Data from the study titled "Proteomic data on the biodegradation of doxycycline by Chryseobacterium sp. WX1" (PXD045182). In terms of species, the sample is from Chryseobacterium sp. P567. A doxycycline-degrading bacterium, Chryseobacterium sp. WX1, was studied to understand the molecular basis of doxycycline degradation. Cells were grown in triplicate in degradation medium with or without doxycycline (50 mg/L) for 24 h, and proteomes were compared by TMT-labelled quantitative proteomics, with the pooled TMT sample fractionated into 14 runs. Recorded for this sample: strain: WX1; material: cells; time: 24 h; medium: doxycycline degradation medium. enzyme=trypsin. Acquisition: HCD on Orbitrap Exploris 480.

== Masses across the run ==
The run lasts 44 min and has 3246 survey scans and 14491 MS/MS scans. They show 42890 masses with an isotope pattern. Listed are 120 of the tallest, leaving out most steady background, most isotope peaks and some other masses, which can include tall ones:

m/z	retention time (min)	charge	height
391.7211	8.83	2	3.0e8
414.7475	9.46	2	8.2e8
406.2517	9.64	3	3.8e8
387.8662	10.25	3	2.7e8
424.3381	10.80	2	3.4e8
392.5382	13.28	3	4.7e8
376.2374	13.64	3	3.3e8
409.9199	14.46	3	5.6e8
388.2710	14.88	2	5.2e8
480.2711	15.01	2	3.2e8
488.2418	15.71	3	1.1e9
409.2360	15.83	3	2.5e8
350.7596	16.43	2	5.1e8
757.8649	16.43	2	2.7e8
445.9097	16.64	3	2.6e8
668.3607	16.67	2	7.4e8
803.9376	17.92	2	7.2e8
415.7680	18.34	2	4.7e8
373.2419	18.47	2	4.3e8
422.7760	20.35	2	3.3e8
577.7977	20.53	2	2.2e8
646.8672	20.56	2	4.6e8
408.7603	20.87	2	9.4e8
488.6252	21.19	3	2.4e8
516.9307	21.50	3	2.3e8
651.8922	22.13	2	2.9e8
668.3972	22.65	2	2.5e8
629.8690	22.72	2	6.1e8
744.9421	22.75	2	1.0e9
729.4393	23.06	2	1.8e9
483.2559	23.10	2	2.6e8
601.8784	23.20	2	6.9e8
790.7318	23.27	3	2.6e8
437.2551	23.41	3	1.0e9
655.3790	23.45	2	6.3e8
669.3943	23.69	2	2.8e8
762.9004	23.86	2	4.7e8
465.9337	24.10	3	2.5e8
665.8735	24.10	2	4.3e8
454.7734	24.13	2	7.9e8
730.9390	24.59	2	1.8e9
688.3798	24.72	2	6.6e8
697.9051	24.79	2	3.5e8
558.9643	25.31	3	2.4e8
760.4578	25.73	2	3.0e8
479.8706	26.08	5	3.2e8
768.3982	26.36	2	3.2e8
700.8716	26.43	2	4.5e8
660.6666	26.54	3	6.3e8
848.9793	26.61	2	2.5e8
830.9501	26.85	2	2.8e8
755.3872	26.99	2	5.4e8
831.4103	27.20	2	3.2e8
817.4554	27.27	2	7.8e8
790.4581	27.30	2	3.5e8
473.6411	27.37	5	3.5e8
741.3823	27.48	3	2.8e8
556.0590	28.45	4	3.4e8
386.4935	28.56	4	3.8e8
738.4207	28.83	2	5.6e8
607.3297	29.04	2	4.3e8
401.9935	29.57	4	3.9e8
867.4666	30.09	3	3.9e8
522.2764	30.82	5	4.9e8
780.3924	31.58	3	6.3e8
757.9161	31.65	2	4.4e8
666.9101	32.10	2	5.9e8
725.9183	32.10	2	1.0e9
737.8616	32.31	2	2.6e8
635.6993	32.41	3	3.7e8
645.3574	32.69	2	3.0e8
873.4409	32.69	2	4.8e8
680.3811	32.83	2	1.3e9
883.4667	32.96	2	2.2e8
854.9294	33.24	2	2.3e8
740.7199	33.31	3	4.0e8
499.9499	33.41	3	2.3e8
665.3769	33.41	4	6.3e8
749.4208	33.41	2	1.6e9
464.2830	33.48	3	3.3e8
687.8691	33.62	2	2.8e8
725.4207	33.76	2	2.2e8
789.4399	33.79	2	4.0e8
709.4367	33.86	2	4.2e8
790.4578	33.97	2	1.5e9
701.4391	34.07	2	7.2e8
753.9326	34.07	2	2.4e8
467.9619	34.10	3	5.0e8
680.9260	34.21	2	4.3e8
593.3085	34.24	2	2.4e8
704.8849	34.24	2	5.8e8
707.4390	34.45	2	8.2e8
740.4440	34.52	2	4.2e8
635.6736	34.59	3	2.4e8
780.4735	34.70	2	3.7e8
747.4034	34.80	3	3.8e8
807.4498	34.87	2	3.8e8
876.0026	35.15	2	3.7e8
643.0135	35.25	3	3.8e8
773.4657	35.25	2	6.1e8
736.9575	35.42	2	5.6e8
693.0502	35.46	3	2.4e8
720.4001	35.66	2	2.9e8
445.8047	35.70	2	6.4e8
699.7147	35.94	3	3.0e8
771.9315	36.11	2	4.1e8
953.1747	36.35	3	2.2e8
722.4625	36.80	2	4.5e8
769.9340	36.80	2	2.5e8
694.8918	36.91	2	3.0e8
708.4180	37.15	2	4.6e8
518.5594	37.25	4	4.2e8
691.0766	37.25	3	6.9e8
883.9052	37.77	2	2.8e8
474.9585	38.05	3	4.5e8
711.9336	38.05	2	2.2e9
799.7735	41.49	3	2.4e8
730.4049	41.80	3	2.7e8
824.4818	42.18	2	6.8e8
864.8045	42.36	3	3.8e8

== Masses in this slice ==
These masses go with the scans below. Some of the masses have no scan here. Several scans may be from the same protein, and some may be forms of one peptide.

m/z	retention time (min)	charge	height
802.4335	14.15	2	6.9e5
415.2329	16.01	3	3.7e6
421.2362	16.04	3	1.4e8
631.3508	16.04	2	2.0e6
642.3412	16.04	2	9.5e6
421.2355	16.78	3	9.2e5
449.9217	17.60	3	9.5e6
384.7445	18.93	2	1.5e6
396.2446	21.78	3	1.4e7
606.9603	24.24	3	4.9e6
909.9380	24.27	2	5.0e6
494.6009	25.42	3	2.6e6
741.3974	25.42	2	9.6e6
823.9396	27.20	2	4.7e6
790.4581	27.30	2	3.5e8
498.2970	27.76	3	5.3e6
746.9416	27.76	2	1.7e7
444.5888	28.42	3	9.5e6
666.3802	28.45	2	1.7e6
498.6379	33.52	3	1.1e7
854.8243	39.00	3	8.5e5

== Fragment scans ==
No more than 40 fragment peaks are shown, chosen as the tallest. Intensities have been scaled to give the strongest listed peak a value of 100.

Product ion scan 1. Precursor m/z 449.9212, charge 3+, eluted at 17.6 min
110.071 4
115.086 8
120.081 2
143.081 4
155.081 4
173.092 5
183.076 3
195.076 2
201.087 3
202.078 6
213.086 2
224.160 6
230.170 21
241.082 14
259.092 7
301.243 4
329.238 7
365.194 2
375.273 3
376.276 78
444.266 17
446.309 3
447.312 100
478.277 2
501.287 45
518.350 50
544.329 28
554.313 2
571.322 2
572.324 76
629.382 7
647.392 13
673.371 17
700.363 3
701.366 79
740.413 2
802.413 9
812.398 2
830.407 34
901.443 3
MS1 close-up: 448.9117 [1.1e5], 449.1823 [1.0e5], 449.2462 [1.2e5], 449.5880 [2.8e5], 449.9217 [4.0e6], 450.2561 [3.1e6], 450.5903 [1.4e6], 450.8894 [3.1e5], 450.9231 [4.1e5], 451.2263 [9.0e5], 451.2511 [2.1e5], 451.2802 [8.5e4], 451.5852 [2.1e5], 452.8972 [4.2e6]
Ions assigned:
376.276 → y1 +K(tmt)
447.312 → y2 +A
224.160 → y2^2+
518.350 → y3 +A
647.392 → y4 +E
329.238 → b1 +(tmt)-V
444.266 → b2 +D
501.287 → b3 +G
572.324 → b4 +A
701.366 → b5 +E
830.407 → b6 +E
901.443 → b7 +A
629.382 → y4-18
554.313 → b4-18
812.398 → b6-18
301.243 → a1
544.329 → a4
673.371 → a5
802.413 → a6
115.086 → int(AA-28)
143.081 → int(AA)
173.092 → int(AE-28)
183.076 → int(AE-18)
201.087 → int(AE)
241.082 → int(EE-18)
259.092 → int(EE)
230.170 → whole tag
Assignment: (tmt)-VDGAEEAAK(tmt), probability 0.99
Protein: Elongation factor Ts (tsf, A0A411DHV7, Chryseobacterium indologenes)

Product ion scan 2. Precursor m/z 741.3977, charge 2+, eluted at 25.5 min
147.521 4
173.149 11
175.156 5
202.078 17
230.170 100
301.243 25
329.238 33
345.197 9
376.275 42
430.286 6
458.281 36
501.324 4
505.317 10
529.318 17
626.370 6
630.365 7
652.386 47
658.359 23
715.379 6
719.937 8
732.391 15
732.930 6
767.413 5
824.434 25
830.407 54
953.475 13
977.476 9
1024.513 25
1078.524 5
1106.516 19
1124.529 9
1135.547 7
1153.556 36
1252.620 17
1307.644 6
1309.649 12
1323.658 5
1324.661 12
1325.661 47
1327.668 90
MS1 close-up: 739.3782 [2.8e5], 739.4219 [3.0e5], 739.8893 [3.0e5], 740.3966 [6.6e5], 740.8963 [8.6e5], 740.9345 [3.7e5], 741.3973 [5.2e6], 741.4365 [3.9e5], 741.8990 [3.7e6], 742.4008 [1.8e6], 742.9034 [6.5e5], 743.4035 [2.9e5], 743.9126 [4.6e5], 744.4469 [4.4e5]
Ions assigned:
376.275 → y1 +K(tmt)
505.317 → y2 +E
652.386 → y3 +F
767.413 → y4 +D
824.434 → y5 +G
953.475 → y6 +E
1024.513 → y7 +A
1153.556 → y8 +E
329.238 → b1 +(tmt)-V
458.281 → b2 +E
529.318 → b3 +A
658.359 → b4 +E
715.379 → b5 +G
830.407 → b6 +D
977.476 → b7 +F
1106.516 → b8 +E
1135.547 → y8-18
301.243 → a1
430.286 → a2
501.324 → a3
630.365 → a4
1078.524 → a8
732.391 → parent-18^2+
230.170 → whole tag
Assignment: (tmt)-VEAEGDFEK(tmt), probability 0.99
Protein: Elongation factor Ts (tsf, A0A411DHV7, Chryseobacterium indologenes)

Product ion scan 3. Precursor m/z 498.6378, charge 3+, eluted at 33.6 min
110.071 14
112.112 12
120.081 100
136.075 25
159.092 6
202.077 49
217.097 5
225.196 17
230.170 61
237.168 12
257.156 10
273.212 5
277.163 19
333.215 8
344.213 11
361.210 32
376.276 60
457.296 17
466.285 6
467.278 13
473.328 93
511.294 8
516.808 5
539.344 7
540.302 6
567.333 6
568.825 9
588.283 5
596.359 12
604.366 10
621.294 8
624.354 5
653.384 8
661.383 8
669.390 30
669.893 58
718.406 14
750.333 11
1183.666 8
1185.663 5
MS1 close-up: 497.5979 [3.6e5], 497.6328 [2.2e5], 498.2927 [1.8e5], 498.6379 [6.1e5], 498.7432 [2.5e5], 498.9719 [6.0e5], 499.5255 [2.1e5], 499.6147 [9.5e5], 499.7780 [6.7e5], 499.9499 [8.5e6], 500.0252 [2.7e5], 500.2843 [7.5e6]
Ions assigned:
376.276 → y1 +K(tmt)
473.328 → y2 +P
237.168 → y2^2+
344.213 → b1 +(tmt)-N
457.296 → b2 +L
604.366 → b3 +F
718.406 → b4 +N
511.294 → b6^2+ +FR
567.333 → y7-17^2+
120.081 → immonium F
230.170 → whole tag
Assignment: (tmt)-NLFNFRPK(tmt), probability 0.99
Protein: TonB-dependent receptor (EU348_15540, A0A411DU58, Chryseobacterium indologenes)

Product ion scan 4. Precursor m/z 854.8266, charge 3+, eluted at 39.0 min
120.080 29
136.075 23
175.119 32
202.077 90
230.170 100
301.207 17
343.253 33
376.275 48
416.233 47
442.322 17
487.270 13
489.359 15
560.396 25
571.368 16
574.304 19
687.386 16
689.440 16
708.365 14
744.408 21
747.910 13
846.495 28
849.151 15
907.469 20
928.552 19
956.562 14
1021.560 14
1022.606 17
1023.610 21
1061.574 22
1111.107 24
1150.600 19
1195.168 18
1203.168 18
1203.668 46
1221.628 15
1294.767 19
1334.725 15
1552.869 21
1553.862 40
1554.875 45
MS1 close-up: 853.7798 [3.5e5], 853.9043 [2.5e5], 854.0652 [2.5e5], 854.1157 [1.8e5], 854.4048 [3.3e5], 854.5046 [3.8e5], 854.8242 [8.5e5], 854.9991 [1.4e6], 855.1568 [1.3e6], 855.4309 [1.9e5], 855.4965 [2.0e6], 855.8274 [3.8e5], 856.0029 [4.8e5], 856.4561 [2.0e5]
Ions assigned:
175.119 → y1 +R
708.365 → y6
343.253 → b1 +(tmt)-L
442.322 → b2 +V
571.368 → b3 +E
956.562 → b7
849.151 → parent-17^3+
120.080 → immonium F
230.170 → whole tag
Assignment: (tmt)-LVEQTGVIGEK(tmt)IEIGSFER, probability 0.65
Protein: Elongation factor Ts (tsf, A0A411DHV7, Chryseobacterium indologenes), if the peptide is right

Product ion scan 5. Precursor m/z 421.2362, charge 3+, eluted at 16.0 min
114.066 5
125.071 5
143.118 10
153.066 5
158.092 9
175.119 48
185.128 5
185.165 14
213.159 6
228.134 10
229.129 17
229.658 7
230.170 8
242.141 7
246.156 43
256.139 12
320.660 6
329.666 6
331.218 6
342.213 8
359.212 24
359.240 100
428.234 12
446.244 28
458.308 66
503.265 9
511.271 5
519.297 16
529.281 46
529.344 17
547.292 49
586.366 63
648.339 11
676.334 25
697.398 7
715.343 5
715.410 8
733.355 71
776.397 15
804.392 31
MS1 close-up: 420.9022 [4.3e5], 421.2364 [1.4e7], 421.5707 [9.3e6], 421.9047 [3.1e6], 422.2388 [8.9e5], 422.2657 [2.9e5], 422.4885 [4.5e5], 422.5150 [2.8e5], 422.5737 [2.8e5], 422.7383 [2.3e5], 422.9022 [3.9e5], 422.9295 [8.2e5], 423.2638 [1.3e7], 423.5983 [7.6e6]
Ions assigned:
175.119 → y1 +R
246.156 → y2 +A
359.240 → y3 +I
458.308 → y4 +V
229.658 → y4^2+
529.344 → y5 +A
586.366 → y6 +G
715.410 → y7 +E
359.212 → b1 +(tmt)-E
446.244 → b2 +S
547.292 → b3 +T
676.334 → b4 +E
733.355 → b5 +G
804.392 → b6 +A
158.092 → y1-17
229.129 → y2-17
342.213 → y3-17
697.398 → y7-18
428.234 → b2-18
529.281 → b3-18
715.343 → b5-18
331.218 → a1
519.297 → a3
648.339 → a4
776.397 → a6
185.128 → int(IA)
185.165 → int(VI-28)
213.159 → int(VI)
228.134 → int(GAV)
230.170 → whole tag
Assignment: (tmt)-ESTEGAVIAR, probability 0.99
Protein: Elongation factor Ts (tsf, A0A411DHV7, Chryseobacterium indologenes)

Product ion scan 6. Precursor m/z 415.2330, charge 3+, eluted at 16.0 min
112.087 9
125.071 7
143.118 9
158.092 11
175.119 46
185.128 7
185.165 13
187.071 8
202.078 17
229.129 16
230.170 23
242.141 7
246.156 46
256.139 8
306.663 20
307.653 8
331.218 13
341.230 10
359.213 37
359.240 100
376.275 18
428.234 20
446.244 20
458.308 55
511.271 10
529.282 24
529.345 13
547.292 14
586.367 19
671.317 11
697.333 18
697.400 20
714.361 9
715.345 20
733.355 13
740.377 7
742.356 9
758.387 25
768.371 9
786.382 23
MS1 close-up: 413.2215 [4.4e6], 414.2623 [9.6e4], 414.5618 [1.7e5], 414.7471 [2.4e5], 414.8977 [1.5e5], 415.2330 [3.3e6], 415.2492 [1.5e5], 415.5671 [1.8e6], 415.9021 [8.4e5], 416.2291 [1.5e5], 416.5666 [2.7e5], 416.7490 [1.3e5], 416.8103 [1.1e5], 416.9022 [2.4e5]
Ions assigned:
175.119 → y1 +R
246.156 → y2 +A
359.240 → y3 +I
458.308 → y4 +V
529.345 → y5 +A
586.367 → y6 +G
359.213 → b1 +(tmt)-E
446.244 → b2 +S
529.282 → b3 +T(-h2o)
715.345 → b5 +EG
786.382 → b6 +A
158.092 → y1-17
229.129 → y2-17
341.230 → y3-18
697.400 → y7-18
428.234 → b2-18
511.271 → b3-18
697.333 → b5-18
768.371 → b6-18
331.218 → a1
758.387 → a6
185.128 → int(IA)
187.071 → int(EG)
112.087 → immonium R-17
230.170 → whole tag
Assignment: (tmt)-EST(-h2o)EGAVIAR, probability 0.50 or (tmt)-ESTE(-h2o)GAVIAR, probability 0.35
The doubt is over which residue is modified.
Protein: Elongation factor Ts (tsf, A0A411DHV7, Chryseobacterium indologenes)

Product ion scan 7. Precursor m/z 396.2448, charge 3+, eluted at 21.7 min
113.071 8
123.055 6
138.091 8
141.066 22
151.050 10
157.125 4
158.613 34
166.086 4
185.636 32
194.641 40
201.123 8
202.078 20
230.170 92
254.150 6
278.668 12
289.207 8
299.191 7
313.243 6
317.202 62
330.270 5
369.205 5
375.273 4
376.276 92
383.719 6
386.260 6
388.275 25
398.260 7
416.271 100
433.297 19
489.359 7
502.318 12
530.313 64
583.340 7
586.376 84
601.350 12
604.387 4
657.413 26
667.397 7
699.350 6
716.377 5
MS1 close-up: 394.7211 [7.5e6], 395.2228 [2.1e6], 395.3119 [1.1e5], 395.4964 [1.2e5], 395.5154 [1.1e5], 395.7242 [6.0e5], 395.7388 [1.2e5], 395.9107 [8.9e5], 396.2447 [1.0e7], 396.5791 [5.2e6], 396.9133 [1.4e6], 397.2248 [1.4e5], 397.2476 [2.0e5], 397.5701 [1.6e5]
Ions assigned:
376.276 → y1 +K(tmt)
489.359 → y2 +L
586.376 → y3 +D(-h2o)
657.413 → y4 +A
317.202 → b1 +(tmt)-S
416.271 → b2 +V
530.313 → b3 +N
601.350 → b4 +A
398.260 → b2-18
583.340 → b4-18
289.207 → a1
388.275 → a2
502.318 → a3
230.170 → whole tag
Assignment: (tmt)-SVNAD(-h2o)LK(tmt), probability 0.85
Protein: Elongation factor Ts (tsf, A0A411DHV7, Chryseobacterium indologenes)

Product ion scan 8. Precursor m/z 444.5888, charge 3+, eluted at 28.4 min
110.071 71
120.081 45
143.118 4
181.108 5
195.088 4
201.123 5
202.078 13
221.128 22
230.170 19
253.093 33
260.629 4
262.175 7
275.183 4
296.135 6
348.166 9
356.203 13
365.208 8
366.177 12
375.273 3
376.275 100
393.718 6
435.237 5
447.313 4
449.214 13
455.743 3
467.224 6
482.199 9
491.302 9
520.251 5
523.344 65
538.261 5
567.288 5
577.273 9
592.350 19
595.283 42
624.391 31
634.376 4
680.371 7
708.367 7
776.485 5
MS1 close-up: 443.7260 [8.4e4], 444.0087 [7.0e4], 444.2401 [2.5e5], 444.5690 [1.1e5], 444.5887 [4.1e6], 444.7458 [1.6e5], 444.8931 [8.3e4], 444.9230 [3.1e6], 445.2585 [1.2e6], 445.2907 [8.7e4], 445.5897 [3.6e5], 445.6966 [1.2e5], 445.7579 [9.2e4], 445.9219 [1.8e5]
Ions assigned:
376.275 → y1 +K(tmt)
523.344 → y2 +F
262.175 → y2^2+
624.391 → y3 +T
253.093 → b2 +HD
366.177 → b3 +I
467.224 → b4 +T
538.261 → b5 +A
595.283 → b6 +G
708.367 → b7 +L
776.485 → y5-18
348.166 → b3-18
449.214 → b4-18
520.251 → b5-18
260.629 → b5-18^2+
577.273 → b6-18
567.288 → a6
680.371 → a7
110.071 → immonium H
120.081 → immonium F
230.170 → whole tag
Assignment: HDITAGLTFK(tmt), probability 0.99
Protein: TonB-dependent receptor (EU348_15540, A0A411DU58, Chryseobacterium indologenes)

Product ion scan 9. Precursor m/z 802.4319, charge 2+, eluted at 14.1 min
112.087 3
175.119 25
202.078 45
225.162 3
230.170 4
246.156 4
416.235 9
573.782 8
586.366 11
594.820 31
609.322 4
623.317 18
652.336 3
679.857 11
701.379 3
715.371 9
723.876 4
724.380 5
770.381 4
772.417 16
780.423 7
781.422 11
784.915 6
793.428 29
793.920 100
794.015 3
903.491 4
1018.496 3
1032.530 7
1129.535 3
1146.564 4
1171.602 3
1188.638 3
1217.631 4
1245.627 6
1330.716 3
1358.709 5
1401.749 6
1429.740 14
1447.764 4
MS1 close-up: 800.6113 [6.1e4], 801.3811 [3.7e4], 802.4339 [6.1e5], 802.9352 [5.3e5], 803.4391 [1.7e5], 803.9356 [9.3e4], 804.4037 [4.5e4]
Against scan 5, the neutral mass is about 342.16 Da heavier. The peaks in common include that scan's y1, y2 and y6. Shifted by that mass: scan 5's b1 to 701.379 (b4 here), b4 to 1018.496 (b7 here), b6 to 1146.564 (b9 here).
Ions assigned:
175.119 → y1 +R
246.156 → y2 +A
586.366 → y6
903.491 → y9 +STE
1032.530 → y10 +E
1188.638 → y11 +R
594.820 → y11^2+
652.336 → y12^2+ +D
416.235 → b2 +(tmt)-AD
701.379 → b4 +RE
1018.496 → b7 +STE
1146.564 → b9 +GA
573.782 → b9^2+
1245.627 → b10 +V
623.317 → b10^2+
1358.709 → b11 +I
679.857 → b11^2+
1429.740 → b12 +A
715.371 → b12^2+
1171.602 → y11-17
1129.535 → b9-17
1217.631 → a10
1330.716 → a11
1401.749 → a12
793.428 → parent-18^2+
793.920 → parent-17^2+
112.087 → immonium R-17
230.170 → whole tag
Assignment: (tmt)-ADRESTEGAVIAR, probability 0.99
Protein: Elongation factor Ts (tsf, A0A411DHV7, Chryseobacterium indologenes)

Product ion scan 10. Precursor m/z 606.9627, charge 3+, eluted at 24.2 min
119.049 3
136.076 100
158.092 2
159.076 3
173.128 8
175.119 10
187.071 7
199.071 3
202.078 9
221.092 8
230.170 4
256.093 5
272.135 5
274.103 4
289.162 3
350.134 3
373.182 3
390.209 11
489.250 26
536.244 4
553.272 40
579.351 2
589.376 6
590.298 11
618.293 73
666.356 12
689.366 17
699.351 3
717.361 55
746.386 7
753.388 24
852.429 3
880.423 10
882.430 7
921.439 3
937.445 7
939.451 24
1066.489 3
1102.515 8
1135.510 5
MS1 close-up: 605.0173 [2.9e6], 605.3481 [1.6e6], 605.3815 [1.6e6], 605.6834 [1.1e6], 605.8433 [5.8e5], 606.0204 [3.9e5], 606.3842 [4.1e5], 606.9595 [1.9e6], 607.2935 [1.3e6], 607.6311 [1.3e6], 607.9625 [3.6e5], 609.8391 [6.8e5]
Ions assigned:
175.119 → y1 +R
289.162 → y2 +N
390.209 → y3 +T
553.272 → y4 +Y
666.356 → y5 +I
753.388 → y6 +S
882.430 → y7 +E
939.451 → y8 +G
1102.515 → y9 +Y
489.250 → b3 +(tmt)-GSD
618.293 → b4 +E
717.361 → b5 +V
880.423 → b6 +Y
937.445 → b7 +G
1066.489 → b8 +E
158.092 → y1-17
272.135 → y2-17
373.182 → y3-17
536.244 → y4-17
921.439 → y8-18
699.351 → b5-18
1135.510 → b9-18
590.298 → a4
689.366 → a5
852.429 → a6
159.076 → int(GE-28)
187.071 → int(GE)
221.092 → int(YG)
256.093 → int(GES-18)
274.103 → int(GES)
350.134 → int(YGE)
136.076 → immonium Y
230.170 → whole tag
Assignment: (tmt)-GSDEVYGESIYTNR, probability 0.99
Protein: TonB-dependent receptor (EU348_15540, A0A411DU58, Chryseobacterium indologenes)

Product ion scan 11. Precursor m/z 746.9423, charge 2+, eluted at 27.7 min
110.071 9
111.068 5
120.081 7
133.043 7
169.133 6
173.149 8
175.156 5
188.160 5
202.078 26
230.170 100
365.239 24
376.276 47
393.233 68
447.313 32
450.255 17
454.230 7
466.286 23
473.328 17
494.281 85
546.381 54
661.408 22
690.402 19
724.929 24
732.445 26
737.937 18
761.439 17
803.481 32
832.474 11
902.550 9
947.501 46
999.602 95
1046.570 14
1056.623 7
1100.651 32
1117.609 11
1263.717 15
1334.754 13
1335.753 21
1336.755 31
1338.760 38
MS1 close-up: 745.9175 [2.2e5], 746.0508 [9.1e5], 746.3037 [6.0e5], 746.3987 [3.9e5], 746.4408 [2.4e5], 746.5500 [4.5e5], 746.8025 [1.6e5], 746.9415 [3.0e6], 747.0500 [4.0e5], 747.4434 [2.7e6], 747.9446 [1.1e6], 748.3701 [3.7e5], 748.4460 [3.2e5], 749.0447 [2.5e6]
Ions assigned:
376.276 → y1 +K(tmt)
447.313 → y2 +A
546.381 → y3 +V
661.408 → y4 +D
732.445 → y5 +A
803.481 → y6 +A
902.550 → y7 +V
999.602 → y8 +P
1100.651 → y9 +T
393.233 → b1 +(tmt)-Y
494.281 → b2 +T
690.402 → b4 +PV
761.439 → b5 +A
832.474 → b6 +A
947.501 → b7 +D
1046.570 → b8 +V
1117.609 → b9 +A
365.239 → a1
466.286 → a2
737.937 → parent-18^2+
454.230 → int(PVAAD)
230.170 → whole tag
Assignment: (tmt)-YTPVAADVAK(tmt), probability 0.99
Protein: Elongation factor Ts (tsf, A0A411DHV7, Chryseobacterium indologenes)

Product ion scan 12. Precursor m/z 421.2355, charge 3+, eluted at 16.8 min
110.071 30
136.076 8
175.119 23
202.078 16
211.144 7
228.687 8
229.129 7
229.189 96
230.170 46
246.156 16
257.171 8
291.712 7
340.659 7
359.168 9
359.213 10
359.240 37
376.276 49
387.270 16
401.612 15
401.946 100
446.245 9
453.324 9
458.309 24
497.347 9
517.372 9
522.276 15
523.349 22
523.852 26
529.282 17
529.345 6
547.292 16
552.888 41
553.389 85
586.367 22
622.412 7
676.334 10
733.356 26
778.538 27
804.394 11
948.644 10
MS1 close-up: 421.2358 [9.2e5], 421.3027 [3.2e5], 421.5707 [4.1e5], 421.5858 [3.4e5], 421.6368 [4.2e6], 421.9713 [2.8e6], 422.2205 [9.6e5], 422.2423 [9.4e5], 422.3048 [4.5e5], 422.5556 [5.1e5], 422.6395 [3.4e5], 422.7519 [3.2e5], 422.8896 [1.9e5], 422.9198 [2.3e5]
The same precursor as scan 5. The peaks in common include that scan's b5, b6, y1, y2, y3, y4, y5 and y6.
Ions assigned:
175.119 → y1 +R
246.156 → y2 +A
359.240 → y3 +I
458.309 → y4 +V
529.345 → y5 +A
586.367 → y6 +G
359.213 → b1 +(tmt)-E
446.245 → b2 +S
547.292 → b3 +T
676.334 → b4 +E
733.356 → b5 +G
804.394 → b6 +A
229.129 → y2-17
529.282 → b3-18
230.170 → whole tag
Assignment: (tmt)-ESTEGAVIAR, probability 0.99
Protein: Elongation factor Ts (tsf, A0A411DHV7, Chryseobacterium indologenes)

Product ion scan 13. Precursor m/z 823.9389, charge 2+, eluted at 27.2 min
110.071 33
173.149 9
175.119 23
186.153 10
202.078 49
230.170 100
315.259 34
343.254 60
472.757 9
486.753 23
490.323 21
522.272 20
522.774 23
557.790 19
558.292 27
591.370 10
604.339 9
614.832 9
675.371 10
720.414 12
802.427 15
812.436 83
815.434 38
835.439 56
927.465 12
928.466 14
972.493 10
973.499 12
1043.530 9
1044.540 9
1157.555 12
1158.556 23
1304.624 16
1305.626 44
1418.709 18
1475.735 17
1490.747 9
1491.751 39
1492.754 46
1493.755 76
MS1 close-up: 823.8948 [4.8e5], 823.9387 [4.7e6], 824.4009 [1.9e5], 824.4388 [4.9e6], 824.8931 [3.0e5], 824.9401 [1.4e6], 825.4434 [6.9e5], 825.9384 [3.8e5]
Ions assigned:
175.119 → y1 +R
604.339 → y6
812.436 → y8 +HA
927.465 → y9 +D
1157.555 → y11 +TE
1304.624 → y12 +F
343.254 → b1 +(tmt)-L
490.323 → b2 +F
591.370 → b3 +T
720.414 → b4 +E
835.439 → b5 +D
972.493 → b6 +H
486.753 → b6^2+
1043.530 → b7 +A
522.272 → b7^2+
557.790 → b8^2+ +A
315.259 → a1
110.071 → immonium H
230.170 → whole tag
522.774 → b7^2+ iso1
973.499 → b6 iso1
1044.540 → b7 iso1
Assignment: (tmt)-LFTEDHAALTGSR, probability 0.99
Protein: TonB-dependent receptor (EU348_15540, A0A411DU58, Chryseobacterium indologenes)

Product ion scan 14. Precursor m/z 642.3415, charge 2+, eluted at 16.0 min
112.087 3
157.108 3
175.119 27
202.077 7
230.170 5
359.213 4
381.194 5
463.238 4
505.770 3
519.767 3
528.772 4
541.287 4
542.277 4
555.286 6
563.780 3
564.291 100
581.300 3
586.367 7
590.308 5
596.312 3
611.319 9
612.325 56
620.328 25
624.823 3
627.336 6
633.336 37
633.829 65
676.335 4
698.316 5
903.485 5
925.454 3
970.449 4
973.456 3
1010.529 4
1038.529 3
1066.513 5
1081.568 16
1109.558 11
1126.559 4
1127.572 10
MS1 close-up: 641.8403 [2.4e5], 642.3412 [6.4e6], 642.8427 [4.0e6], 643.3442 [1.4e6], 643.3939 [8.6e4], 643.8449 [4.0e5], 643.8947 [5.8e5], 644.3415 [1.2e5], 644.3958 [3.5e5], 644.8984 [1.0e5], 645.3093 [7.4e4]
Against scan 5, the neutral mass is about 21.98 Da heavier. Recurring here: scan 5's y1 and y6. Moved by the same mass: scan 5's b1 to 381.194, b4 to 698.316.
Ions assigned:
175.119 → y1 +R
586.367 → y6
903.485 → y9 +STE
381.194 → b1 +(tmt)-E(na)
698.316 → b4 +STE
925.454 → b7 +GAV
1038.529 → b8 +I
1109.558 → b9 +A
157.108 → y1-18
1010.529 → a8
1081.568 → a9
633.336 → parent-18^2+
633.829 → parent-17^2+
112.087 → immonium R-17
230.170 → whole tag
Assignment: (tmt)-ESTEGAVIAR with a sodium ion in place of a proton (+21.982 Da) (unlocalised), probability 0.90
Protein: Elongation factor Ts (tsf, A0A411DHV7, Chryseobacterium indologenes)

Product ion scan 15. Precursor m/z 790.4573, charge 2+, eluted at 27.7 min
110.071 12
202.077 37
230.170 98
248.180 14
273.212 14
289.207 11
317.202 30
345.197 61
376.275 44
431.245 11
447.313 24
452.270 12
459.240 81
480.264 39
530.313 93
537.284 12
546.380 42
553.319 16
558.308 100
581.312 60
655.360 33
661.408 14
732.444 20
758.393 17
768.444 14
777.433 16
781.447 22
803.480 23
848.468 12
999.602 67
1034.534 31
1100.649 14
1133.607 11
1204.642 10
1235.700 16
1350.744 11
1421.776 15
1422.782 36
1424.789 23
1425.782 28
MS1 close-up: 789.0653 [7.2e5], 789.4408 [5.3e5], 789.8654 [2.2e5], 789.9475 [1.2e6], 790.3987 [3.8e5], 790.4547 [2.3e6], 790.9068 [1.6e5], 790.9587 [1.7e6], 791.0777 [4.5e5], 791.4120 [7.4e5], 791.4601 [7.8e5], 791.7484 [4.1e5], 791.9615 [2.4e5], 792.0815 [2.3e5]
Against scan 11, this peptide measures about 87.03 Da heavier. Recurring here: that scan's y1, y2, y3, y4, y5, y6, y8 and y9. Moved by the same mass: that scan's b1 to 480.264 (b2 here), b2 to 581.312 (b3 here), b4 to 777.433 (b5 here), b5 to 848.468 (b6 here), b7 to 1034.534 (b8 here).
Ions assigned:
376.275 → y1 +K(tmt)
447.313 → y2 +A
546.380 → y3 +V
661.408 → y4 +D
732.444 → y5 +A
803.480 → y6 +A
999.602 → y8 +PV
1100.649 → y9 +T
317.202 → b1 +(tmt)-S
480.264 → b2 +Y
581.312 → b3 +T
777.433 → b5 +PV
848.468 → b6 +A
1034.534 → b8 +AD
1133.607 → b9 +V
1204.642 → b10 +A
289.207 → a1
452.270 → a2
553.319 → a3
781.447 → parent-18^2+
230.170 → whole tag
Assignment: (tmt)-SYTPVAADVAK(tmt), probability 0.99
Protein: Elongation factor Ts (tsf, A0A411DHV7, Chryseobacterium indologenes)

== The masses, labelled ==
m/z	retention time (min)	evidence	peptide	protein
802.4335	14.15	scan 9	(tmt)-ADRESTEGAVIAR	tsf
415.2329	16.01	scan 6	(tmt)-EST(-h2o)EGAVIAR (site uncertain)	tsf
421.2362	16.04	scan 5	(tmt)-ESTEGAVIAR	tsf
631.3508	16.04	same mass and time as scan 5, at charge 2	(tmt)-ESTEGAVIAR	tsf
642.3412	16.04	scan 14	(tmt)-ESTEGAVIAR + a sodium ion in place of a proton (+21.982 Da) (site open)	tsf
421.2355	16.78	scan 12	(tmt)-ESTEGAVIAR	tsf
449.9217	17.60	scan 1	(tmt)-VDGAEEAAK(tmt)	tsf
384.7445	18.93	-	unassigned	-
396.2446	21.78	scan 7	(tmt)-SVNAD(-h2o)LK(tmt)	tsf
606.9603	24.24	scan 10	(tmt)-GSDEVYGESIYTNR	TonB-dependent receptor (A0A411DU58)
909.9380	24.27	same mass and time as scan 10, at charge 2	(tmt)-GSDEVYGESIYTNR	TonB-dependent receptor (A0A411DU58)
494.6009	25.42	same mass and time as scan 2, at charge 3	(tmt)-VEAEGDFEK(tmt)	tsf
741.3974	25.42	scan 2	(tmt)-VEAEGDFEK(tmt)	tsf
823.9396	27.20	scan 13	(tmt)-LFTEDHAALTGSR	TonB-dependent receptor (A0A411DU58)
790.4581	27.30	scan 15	(tmt)-SYTPVAADVAK(tmt)	tsf
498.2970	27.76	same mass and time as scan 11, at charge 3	(tmt)-YTPVAADVAK(tmt)	tsf
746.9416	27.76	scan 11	(tmt)-YTPVAADVAK(tmt)	tsf
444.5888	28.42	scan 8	HDITAGLTFK(tmt)	TonB-dependent receptor (A0A411DU58)
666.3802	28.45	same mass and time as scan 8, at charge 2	HDITAGLTFK(tmt)	TonB-dependent receptor (A0A411DU58)
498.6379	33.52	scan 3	(tmt)-NLFNFRPK(tmt)	TonB-dependent receptor (A0A411DU58)
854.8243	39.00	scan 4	(tmt)-LVEQTGVIGEK(tmt)IEIGSFER (uncertain)	tsf, if the peptide is right

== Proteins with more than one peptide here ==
- Scans 1, 2, 5, 6, 7, 9, 11, 12, 14 and 15: 7 peptides of Elongation factor Ts (tsf, A0A411DHV7, Chryseobacterium indologenes). These scans cover residues 2-12, 29-37, 54-66, 170-178 and 259-265 of its 274 residues. Scan 4 may belong here too.
- Scans 3, 8, 10 and 13: 4 peptides of TonB-dependent receptor (EU348_15540, A0A411DU58, Chryseobacterium indologenes). These scans cover residues 270-283, 338-347, 435-447 and 626-633 of its 682 residues.